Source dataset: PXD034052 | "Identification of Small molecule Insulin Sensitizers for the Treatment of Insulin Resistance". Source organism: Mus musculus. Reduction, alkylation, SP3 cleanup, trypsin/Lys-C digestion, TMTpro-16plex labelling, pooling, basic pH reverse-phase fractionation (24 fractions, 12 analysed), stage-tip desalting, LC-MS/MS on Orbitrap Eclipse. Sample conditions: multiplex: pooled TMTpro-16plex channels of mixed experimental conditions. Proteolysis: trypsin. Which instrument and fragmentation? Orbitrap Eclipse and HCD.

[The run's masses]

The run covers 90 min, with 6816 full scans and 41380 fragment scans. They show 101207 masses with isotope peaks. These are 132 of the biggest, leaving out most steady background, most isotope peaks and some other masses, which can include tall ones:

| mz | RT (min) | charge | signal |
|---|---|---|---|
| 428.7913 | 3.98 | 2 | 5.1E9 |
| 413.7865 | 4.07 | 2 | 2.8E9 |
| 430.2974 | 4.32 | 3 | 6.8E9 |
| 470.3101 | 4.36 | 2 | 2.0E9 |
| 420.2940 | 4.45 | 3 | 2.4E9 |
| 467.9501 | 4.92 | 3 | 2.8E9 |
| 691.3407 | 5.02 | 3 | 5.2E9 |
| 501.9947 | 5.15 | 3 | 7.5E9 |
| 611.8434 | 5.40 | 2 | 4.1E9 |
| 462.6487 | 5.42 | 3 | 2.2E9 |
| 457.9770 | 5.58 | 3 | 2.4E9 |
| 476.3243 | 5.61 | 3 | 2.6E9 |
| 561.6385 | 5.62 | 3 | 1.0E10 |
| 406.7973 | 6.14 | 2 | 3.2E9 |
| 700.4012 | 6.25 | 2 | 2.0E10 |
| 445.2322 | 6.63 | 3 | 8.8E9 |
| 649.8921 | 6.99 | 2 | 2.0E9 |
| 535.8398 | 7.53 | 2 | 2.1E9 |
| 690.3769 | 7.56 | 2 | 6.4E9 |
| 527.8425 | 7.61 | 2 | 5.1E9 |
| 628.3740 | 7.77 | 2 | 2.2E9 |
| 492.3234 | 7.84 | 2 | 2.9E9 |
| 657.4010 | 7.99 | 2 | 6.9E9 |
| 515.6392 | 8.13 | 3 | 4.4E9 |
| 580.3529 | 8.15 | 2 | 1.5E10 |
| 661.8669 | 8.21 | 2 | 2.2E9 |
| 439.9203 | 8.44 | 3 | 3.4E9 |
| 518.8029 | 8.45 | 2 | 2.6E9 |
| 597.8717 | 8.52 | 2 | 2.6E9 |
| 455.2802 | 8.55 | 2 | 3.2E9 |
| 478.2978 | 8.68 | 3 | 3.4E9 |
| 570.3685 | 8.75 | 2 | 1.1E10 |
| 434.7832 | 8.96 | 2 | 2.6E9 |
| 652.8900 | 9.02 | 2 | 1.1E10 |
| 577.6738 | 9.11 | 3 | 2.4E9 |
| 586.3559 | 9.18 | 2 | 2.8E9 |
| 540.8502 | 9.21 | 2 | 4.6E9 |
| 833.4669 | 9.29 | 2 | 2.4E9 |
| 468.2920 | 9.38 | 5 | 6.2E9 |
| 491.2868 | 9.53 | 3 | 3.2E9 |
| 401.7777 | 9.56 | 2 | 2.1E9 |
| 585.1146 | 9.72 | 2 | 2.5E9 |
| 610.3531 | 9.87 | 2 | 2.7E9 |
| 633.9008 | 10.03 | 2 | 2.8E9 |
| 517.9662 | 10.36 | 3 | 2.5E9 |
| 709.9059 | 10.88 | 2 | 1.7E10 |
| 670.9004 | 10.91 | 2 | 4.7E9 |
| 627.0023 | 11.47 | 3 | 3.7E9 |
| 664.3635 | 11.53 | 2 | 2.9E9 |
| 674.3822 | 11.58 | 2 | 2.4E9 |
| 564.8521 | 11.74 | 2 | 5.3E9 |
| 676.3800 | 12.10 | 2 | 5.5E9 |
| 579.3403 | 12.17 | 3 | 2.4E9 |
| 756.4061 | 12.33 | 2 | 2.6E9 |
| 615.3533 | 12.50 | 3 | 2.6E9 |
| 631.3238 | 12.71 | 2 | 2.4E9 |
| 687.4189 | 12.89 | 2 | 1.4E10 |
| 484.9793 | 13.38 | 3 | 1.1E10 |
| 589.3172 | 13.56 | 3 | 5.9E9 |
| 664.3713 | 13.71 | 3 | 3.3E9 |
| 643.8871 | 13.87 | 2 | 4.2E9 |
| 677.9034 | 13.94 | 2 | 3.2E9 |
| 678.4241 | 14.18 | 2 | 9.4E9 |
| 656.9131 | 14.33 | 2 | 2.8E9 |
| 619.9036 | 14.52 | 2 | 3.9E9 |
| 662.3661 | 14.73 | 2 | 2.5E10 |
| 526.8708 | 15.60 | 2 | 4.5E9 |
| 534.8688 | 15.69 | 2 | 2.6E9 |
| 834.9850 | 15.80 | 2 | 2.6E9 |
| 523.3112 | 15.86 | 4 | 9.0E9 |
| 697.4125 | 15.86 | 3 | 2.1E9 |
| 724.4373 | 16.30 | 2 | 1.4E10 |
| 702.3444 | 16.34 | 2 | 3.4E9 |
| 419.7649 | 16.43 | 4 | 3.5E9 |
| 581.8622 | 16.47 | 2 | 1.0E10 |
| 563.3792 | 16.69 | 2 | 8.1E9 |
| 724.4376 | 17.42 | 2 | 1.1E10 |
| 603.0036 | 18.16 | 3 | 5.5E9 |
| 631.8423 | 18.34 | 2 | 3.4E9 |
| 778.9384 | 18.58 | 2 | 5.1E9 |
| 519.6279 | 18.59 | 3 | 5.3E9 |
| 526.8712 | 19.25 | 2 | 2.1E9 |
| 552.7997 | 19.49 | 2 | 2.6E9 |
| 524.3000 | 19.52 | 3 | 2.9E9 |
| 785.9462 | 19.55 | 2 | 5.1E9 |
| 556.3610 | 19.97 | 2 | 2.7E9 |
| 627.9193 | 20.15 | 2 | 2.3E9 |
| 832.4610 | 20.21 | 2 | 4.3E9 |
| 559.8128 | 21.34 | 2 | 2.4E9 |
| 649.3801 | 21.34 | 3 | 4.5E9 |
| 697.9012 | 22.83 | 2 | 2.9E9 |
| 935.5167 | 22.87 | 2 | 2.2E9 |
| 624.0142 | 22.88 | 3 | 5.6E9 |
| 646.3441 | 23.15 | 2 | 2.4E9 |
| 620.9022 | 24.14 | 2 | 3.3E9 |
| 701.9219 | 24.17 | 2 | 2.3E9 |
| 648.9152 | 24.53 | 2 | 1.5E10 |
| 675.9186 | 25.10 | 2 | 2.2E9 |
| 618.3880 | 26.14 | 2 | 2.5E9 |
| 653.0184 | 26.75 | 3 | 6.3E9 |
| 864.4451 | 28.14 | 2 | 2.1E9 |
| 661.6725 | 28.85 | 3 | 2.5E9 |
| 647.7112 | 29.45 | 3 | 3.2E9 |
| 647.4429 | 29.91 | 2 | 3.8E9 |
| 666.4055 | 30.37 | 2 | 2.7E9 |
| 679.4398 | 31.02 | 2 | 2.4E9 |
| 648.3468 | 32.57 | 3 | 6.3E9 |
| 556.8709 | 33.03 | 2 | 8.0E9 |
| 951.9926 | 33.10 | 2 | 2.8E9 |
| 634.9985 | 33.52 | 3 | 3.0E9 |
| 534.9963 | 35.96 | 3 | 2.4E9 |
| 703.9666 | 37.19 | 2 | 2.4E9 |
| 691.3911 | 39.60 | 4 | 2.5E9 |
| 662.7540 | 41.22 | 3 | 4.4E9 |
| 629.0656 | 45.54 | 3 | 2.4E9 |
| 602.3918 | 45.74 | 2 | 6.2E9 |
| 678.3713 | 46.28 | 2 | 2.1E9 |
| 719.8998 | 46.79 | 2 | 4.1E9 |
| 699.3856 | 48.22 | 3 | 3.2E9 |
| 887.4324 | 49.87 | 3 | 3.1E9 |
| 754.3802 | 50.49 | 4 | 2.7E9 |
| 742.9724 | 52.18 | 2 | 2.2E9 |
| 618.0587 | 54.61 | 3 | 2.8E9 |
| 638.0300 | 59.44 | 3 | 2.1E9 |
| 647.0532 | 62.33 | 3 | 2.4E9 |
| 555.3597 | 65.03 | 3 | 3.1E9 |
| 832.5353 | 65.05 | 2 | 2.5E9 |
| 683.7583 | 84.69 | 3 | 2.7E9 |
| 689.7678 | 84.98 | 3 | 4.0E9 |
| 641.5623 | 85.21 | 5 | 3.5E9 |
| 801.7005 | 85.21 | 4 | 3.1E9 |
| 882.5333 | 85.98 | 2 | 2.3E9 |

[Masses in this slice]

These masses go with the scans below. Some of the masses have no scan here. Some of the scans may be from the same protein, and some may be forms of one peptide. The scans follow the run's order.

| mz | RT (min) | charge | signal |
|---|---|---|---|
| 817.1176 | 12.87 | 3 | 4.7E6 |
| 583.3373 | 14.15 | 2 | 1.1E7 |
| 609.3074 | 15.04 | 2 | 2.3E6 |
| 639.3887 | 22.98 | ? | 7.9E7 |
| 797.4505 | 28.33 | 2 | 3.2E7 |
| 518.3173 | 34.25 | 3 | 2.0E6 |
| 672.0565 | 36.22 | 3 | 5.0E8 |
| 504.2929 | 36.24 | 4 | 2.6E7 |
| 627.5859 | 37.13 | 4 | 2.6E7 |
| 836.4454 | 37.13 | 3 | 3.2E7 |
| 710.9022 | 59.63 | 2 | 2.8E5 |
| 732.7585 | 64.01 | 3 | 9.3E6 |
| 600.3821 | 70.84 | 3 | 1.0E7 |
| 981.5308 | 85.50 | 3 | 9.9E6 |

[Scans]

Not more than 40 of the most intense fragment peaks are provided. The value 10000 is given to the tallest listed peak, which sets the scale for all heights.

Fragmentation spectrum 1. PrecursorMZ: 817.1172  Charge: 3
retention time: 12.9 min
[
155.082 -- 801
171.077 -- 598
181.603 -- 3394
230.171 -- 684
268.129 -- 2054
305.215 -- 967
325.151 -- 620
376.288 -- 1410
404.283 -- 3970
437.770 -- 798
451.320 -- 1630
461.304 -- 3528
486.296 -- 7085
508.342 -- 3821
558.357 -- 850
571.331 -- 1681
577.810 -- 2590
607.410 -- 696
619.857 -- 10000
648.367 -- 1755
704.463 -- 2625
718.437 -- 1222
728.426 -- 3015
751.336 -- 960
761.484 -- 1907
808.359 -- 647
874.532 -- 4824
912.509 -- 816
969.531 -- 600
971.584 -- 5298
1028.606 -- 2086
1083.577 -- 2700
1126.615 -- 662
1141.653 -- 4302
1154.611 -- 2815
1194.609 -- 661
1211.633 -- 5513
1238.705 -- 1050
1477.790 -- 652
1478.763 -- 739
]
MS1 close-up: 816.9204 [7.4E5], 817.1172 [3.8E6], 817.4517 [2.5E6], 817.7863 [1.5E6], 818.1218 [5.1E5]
Best match: no peptide assigned

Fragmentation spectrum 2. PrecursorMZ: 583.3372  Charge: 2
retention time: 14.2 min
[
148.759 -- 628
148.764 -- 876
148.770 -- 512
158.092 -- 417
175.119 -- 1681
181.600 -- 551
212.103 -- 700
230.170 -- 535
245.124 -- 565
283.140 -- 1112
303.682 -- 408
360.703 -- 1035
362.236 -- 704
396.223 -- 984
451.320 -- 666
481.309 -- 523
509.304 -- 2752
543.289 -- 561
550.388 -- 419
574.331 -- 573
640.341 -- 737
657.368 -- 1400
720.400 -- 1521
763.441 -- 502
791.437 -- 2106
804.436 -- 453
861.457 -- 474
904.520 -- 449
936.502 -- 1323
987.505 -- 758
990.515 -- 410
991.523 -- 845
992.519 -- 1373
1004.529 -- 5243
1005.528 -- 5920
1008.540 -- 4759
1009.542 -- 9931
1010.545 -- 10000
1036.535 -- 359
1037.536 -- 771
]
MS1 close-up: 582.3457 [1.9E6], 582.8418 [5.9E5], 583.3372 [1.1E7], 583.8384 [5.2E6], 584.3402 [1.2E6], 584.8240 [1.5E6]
Best match: [TMTpro]-GFPNALSR - confident, 99%
Protein: Gamma-tubulin complex component 3 (Tubgcp3, P58854)
Fragment annotation: [(158.092, "y(1)-NH3"), (175.119, "y(1)"), (245.124, "y(2)-NH3"), (283.140, "PNA internal"), (362.236, "b(1)"), (396.223, "PNAL internal"), (481.309, "a(2)"), (509.304, "b(2)"), (543.289, "y(5)-NH3"), (574.331, "precursor-H2O++"), (640.341, "y(6)-NH3"), (657.368, "y(6)"), (720.400, "b(4)"), (763.441, "a(5)"), (791.437, "b(5)"), (804.436, "y(7)"), (904.520, "b(6)")]

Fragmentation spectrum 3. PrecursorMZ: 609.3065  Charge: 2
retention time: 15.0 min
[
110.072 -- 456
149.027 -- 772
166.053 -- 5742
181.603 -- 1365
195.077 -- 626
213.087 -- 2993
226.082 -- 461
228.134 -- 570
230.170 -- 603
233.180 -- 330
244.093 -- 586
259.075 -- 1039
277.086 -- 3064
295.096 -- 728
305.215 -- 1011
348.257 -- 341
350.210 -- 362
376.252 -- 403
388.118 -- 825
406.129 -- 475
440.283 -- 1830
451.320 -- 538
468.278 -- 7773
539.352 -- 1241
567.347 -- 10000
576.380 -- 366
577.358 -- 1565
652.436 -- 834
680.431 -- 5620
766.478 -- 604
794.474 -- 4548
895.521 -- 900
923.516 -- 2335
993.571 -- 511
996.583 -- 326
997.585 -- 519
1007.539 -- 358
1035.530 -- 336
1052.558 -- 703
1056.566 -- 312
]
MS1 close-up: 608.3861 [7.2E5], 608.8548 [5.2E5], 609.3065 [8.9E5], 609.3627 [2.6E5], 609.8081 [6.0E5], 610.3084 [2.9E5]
Best match: [TMTpro]-YVLNEEM[Oxidation] - confident, 99%
Protein: Fatty acyl-CoA reductase 1 (Far1, Q922J9)
Fragment annotation: [(166.053, "y(1)"), (226.082, "NE-H2O internal"), (228.134, "LN internal"), (244.093, "NE internal"), (277.086, "y(2)-H2O"), (295.096, "y(2)"), (305.215, "intact tag"), (406.129, "y(3)-H2O"), (440.283, "a(1)"), (468.278, "b(1)"), (539.352, "a(2)"), (567.347, "b(2)"), (652.436, "a(3)"), (680.431, "b(3)"), (766.478, "a(4)"), (794.474, "b(4)"), (895.521, "a(5)"), (923.516, "b(5)"), (1035.530, "b(6)-NH3"), (1052.558, "b(6)")]

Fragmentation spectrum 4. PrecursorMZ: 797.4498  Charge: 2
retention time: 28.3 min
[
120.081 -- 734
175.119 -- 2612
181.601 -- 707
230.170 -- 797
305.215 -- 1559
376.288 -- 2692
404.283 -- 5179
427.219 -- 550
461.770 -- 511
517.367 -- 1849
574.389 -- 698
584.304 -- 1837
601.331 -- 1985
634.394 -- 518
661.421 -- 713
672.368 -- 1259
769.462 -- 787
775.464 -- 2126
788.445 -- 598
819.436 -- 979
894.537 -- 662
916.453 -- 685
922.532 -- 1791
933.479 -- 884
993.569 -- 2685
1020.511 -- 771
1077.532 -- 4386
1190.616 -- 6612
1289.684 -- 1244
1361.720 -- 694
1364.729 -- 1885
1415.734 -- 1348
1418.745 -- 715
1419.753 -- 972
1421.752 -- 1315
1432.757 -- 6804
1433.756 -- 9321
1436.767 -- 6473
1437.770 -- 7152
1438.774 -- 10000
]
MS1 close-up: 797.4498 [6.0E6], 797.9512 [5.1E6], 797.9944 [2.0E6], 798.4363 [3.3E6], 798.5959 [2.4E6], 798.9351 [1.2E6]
Best match: [TMTpro]-VIGSNFAPTVER - confident, 99%
Protein: Gamma-tubulin complex component 3 (Tubgcp3, P58854)
Fragment annotation: [(120.081, "immonium F"), (175.119, "y(1)"), (305.215, "intact tag"), (376.288, "a(1)"), (404.283, "b(1)"), (427.219, "PTVE internal"), (517.367, "b(2)"), (574.389, "b(3)"), (584.304, "y(5)-NH3"), (601.331, "y(5)"), (661.421, "b(4)"), (672.368, "y(6)"), (775.464, "b(5)"), (788.445, "precursor-H2O++"), (819.436, "y(7)"), (894.537, "a(6)"), (916.453, "y(8)-NH3"), (922.532, "b(6)"), (933.479, "y(8)"), (993.569, "b(7)"), (1020.511, "y(9)"), (1077.532, "y(10)"), (1190.616, "y(11)")]

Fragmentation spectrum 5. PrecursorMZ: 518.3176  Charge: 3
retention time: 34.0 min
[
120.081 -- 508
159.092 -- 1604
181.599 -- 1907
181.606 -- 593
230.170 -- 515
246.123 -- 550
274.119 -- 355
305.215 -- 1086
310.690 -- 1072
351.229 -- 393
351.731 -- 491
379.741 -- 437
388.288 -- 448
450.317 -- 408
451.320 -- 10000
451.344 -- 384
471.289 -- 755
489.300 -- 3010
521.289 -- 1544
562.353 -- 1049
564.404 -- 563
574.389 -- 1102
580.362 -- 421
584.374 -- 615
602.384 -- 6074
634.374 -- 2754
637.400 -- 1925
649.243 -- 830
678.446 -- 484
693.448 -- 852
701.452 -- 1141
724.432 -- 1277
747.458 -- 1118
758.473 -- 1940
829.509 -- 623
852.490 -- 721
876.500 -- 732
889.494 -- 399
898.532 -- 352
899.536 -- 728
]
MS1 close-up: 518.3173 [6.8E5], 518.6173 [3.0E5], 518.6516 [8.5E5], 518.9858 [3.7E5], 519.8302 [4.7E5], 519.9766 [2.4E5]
Best match: [TMTpro]-PSIVGASWK[TMTpro] - confident, 99%
Protein: Fatty acyl-CoA reductase 1 (Far1, Q922J9)
Fragment annotation: [(159.092, "immonium W"), (246.123, "SW-CO internal"), (274.119, "SW internal"), (305.215, "intact tag"), (310.690, "y(2)-NH3++"), (451.320, "y(1)"), (471.289, "b(2)-H2O"), (489.300, "b(2)"), (574.389, "a(3)"), (584.374, "b(3)-H2O"), (602.384, "b(3)"), (637.400, "y(2)"), (701.452, "b(4)"), (724.432, "y(3)"), (758.473, "b(5)"), (829.509, "b(6)"), (852.490, "y(5)"), (898.532, "b(7)-H2O")]

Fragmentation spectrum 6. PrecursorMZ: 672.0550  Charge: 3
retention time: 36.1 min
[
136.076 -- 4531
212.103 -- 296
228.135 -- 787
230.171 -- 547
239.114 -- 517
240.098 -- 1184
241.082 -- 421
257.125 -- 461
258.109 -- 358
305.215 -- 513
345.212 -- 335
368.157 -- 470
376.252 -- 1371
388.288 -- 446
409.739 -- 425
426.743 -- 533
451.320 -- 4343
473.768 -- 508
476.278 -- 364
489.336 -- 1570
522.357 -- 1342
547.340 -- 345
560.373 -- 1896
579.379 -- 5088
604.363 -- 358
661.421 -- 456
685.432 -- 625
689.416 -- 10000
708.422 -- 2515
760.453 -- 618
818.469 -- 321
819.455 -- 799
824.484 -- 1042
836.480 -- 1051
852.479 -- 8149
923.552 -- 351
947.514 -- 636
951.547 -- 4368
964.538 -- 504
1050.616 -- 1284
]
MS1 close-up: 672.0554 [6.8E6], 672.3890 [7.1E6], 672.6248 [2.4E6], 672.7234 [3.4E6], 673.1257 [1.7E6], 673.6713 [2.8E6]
Best match: [TMTpro]-ALAEYVVQQEGAK[TMTpro] - confident, 99%
Protein: Fatty acyl-CoA reductase 1 (Far1, Q922J9)
Fragment annotation: [(136.076, "immonium Y"), (228.135, "VQ internal"), (240.098, "QE-H2O internal"), (257.125, "QQ internal"), (258.109, "QE internal"), (305.215, "intact tag"), (376.252, "b(1)"), (409.739, "y(5)-H2O++"), (451.320, "y(1)"), (473.768, "y(6)-H2O++"), (489.336, "b(2)"), (522.357, "y(2)"), (560.373, "b(3)"), (579.379, "y(3)"), (661.421, "a(4)"), (689.416, "b(4)"), (708.422, "y(4)"), (818.469, "y(5)-H2O"), (819.455, "y(5)-NH3"), (824.484, "a(5)"), (836.480, "y(5)"), (852.479, "b(5)"), (923.552, "a(6)"), (947.514, "y(6)-NH3"), (951.547, "b(6)"), (964.538, "y(6)"), (1050.616, "b(7)")]

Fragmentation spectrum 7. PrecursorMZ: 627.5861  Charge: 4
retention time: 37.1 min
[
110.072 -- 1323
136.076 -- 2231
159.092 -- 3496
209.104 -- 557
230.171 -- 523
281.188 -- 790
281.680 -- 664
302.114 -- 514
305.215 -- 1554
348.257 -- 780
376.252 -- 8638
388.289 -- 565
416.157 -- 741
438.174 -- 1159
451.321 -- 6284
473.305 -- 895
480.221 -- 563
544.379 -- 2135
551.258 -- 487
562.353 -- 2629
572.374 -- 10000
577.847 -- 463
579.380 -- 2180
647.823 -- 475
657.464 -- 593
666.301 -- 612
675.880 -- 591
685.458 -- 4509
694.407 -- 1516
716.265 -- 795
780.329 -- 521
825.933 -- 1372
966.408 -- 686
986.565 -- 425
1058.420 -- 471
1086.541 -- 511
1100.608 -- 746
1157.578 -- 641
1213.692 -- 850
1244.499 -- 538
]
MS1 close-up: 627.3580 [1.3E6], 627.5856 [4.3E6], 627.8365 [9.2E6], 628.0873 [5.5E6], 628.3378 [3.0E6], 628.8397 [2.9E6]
Best match: [TMTpro]-APVIWDNIHANDYDQK[TMTpro] - confident, 99%
Protein: Protein O-GlcNAcase (Oga, Q9EQQ9)
Fragment annotation: [(110.072, "immonium H"), (136.076, "immonium Y"), (159.092, "immonium W"), (209.104, "HA internal"), (281.680, "y(2)-NH3++"), (302.114, "WD internal"), (305.215, "intact tag"), (348.257, "a(1)"), (376.252, "b(1)"), (416.157, "WDN internal"), (438.174, "HAND internal"), (451.321, "y(1)"), (473.305, "b(2)"), (480.221, "DNIH internal"), (544.379, "a(3)"), (562.353, "y(2)-NH3"), (572.374, "b(3)"), (579.380, "y(2)"), (647.823, "y(8)++"), (657.464, "a(4)"), (675.880, "b(9)++"), (685.458, "b(4)"), (694.407, "y(3)"), (825.933, "b(12)++"), (986.565, "b(6)"), (1086.541, "y(6)"), (1100.608, "b(7)"), (1157.578, "y(7)"), (1213.692, "b(8)")]

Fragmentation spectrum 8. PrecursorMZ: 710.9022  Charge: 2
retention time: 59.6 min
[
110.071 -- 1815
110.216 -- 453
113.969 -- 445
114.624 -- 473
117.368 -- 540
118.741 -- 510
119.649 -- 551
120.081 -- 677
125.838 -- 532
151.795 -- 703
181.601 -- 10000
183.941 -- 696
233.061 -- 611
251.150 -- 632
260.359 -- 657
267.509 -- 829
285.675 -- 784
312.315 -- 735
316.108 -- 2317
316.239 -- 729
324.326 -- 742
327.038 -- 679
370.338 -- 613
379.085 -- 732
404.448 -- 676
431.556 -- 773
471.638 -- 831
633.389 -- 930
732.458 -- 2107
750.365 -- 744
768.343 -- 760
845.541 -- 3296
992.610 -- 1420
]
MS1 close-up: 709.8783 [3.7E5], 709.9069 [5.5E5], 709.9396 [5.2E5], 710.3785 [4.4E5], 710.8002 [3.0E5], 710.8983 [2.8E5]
Best match: [TMTpro]-NITVLFLHC[Carbamidomethyl] - confident, 99%
Protein: Erbin (Erbin, Q80TH2)
Fragment annotation: [(110.071, "immonium H"), (120.081, "immonium F"), (316.108, "y(2)"), (633.389, "b(3)"), (732.458, "b(4)"), (845.541, "b(5)"), (992.610, "b(6)")]

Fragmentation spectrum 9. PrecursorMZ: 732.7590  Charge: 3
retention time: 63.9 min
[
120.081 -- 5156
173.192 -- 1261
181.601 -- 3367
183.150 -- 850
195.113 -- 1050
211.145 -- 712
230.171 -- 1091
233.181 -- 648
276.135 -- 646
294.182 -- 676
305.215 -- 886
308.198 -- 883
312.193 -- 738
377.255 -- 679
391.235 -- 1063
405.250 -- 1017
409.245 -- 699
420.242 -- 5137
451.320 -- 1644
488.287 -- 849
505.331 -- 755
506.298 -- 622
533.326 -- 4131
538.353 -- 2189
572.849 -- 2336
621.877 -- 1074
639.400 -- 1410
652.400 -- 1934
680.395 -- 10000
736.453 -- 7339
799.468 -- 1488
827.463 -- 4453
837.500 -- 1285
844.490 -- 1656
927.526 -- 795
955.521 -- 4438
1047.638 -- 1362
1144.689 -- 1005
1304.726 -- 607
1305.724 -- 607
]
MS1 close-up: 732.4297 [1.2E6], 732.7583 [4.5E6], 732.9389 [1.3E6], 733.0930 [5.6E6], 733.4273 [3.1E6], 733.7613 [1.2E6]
Best match: [TMTpro]-DLFFQPPPLTPTSK[TMTpro] - confident, 99%
Protein: Protein O-GlcNAcase (Oga, Q9EQQ9)
Fragment annotation: [(120.081, "immonium F"), (183.150, "PL-CO internal"), (195.113, "PP internal"), (211.145, "PL internal"), (276.135, "FQ internal"), (294.182, "PLT-H2O internal"), (305.215, "intact tag"), (308.198, "PPL internal"), (312.193, "PLT internal"), (405.250, "PPPL internal"), (409.245, "PPLT internal"), (420.242, "b(1)"), (451.320, "y(1)"), (505.331, "a(2)"), (506.298, "y(11)+++"), (533.326, "b(2)"), (538.353, "y(2)"), (572.849, "y(8)++"), (639.400, "y(3)"), (652.400, "a(3)"), (680.395, "b(3)"), (736.453, "y(4)"), (799.468, "a(4)"), (827.463, "b(4)"), (837.500, "y(5)"), (927.526, "a(5)"), (955.521, "b(5)"), (1047.638, "y(7)"), (1144.689, "y(8)")]

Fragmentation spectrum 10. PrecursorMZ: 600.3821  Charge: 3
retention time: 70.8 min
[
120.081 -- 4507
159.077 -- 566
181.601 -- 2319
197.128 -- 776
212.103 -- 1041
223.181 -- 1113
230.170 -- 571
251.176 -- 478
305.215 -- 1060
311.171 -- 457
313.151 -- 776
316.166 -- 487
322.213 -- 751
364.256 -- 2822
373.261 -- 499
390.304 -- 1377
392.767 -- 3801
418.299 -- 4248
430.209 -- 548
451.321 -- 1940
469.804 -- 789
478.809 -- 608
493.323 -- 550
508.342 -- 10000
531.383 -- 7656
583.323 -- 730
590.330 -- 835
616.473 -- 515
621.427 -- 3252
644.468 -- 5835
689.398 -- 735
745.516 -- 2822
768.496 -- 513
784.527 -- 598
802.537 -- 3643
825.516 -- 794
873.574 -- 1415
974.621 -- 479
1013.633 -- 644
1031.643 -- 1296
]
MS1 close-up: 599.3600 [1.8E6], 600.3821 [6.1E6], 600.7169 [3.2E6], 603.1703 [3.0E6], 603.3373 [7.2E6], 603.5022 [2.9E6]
Best match: [TMTpro]-ILLTGATGFLGK[TMTpro] - fairly confident, 95%
Protein: Fatty acyl-CoA reductase 1 (Far1, Q922J9) (or a close relative)
Fragment annotation: [(120.081, "immonium F"), (159.077, "TG internal"), (305.215, "intact tag"), (390.304, "a(1)"), (418.299, "b(1)"), (451.321, "y(1)"), (508.342, "y(2)"), (531.383, "b(2)"), (616.473, "a(3)"), (621.427, "y(3)"), (644.468, "b(3)"), (745.516, "b(4)"), (768.496, "y(4)"), (784.527, "b(5)-H2O"), (802.537, "b(5)"), (825.516, "y(5)"), (873.574, "b(6)"), (974.621, "b(7)"), (1013.633, "b(8)-H2O"), (1031.643, "b(8)")]

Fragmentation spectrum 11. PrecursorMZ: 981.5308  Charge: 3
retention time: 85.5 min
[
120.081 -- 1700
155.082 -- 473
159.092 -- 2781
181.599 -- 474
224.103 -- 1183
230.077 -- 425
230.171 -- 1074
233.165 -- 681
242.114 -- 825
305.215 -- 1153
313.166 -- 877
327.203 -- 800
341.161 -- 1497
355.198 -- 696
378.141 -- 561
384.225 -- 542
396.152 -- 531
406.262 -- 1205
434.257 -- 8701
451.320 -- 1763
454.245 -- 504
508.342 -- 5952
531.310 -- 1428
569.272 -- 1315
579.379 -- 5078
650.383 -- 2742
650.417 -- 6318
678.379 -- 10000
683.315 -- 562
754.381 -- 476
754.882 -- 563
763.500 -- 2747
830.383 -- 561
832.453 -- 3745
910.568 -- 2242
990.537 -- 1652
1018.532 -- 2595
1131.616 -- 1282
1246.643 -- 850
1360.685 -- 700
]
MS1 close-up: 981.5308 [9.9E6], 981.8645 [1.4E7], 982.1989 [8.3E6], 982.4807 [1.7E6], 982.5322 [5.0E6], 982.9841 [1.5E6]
Best match: [TMTpro]-EPFPGWIDNFNGPSGLFIAAGK[TMTpro] - confident, 99%
Protein: Fatty acyl-CoA reductase 1 (Far1, Q922J9)
Fragment annotation: [(120.081, "immonium F"), (155.082, "PG internal"), (159.092, "immonium W"), (224.103, "GPS-H2O internal"), (230.077, "DN internal"), (242.114, "GPS internal"), (305.215, "intact tag"), (341.161, "PGW internal"), (355.198, "PSGL internal"), (406.262, "a(1)"), (434.257, "b(1)"), (451.320, "y(1)"), (454.245, "PGWI internal"), (508.342, "y(2)"), (531.310, "b(2)"), (569.272, "PGWID internal"), (579.379, "y(3)"), (650.383, "a(3)"), (650.417, "y(4)"), (678.379, "b(3)"), (683.315, "PGWIDN internal"), (763.500, "y(5)"), (832.453, "b(5)"), (910.568, "y(6)"), (990.537, "a(6)"), (1018.532, "b(6)"), (1131.616, "b(7)"), (1246.643, "b(8)"), (1360.685, "b(9)")]

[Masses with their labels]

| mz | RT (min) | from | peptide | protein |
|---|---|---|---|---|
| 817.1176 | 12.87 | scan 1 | not assigned | - |
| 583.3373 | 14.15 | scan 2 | [TMTpro]-GFPNALSR | Tubgcp3 |
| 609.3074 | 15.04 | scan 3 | [TMTpro]-YVLNEEM[Oxidation] | Far1 |
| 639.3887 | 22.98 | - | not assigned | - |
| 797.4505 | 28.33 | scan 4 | [TMTpro]-VIGSNFAPTVER | Tubgcp3 |
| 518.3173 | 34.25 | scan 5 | [TMTpro]-PSIVGASWK[TMTpro] | Far1 |
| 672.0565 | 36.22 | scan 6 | [TMTpro]-ALAEYVVQQEGAK[TMTpro] | Far1 |
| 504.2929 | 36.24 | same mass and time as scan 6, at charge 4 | [TMTpro]-ALAEYVVQQEGAK[TMTpro] | Far1 |
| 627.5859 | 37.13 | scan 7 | [TMTpro]-APVIWDNIHANDYDQK[TMTpro] | Oga |
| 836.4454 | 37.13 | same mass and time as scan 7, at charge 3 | [TMTpro]-APVIWDNIHANDYDQK[TMTpro] | Oga |
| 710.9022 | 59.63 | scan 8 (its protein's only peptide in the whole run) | [TMTpro]-NITVLFLHC[Carbamidomethyl] | Erbin (rests on one peptide) |
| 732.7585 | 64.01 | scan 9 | [TMTpro]-DLFFQPPPLTPTSK[TMTpro] | Oga |
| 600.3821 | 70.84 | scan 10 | [TMTpro]-ILLTGATGFLGK[TMTpro] | Far1 (or a close relative) |
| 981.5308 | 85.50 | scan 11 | [TMTpro]-EPFPGWIDNFNGPSGLFIAAGK[TMTpro] | Far1 |

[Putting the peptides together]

- Scans 2 and 4: 2 peptides of Gamma-tubulin complex component 3 (Tubgcp3, P58854). These scans cover residues 38-49 and 219-226 of its 905 residues.
- Scans 3, 5, 6, 10 and 11: 5 peptides of Fatty acyl-CoA reductase 1 (Far1, Q922J9). These scans cover residues 13-24, 209-221, 229-259 and 444-450 of its 515 residues. 1 of the peptides could also come from a close relative.
- Scans 7 and 9: 2 peptides of Protein O-GlcNAcase (Oga, Q9EQQ9). These scans cover residues 274-289 and 700-713 of its 916 residues.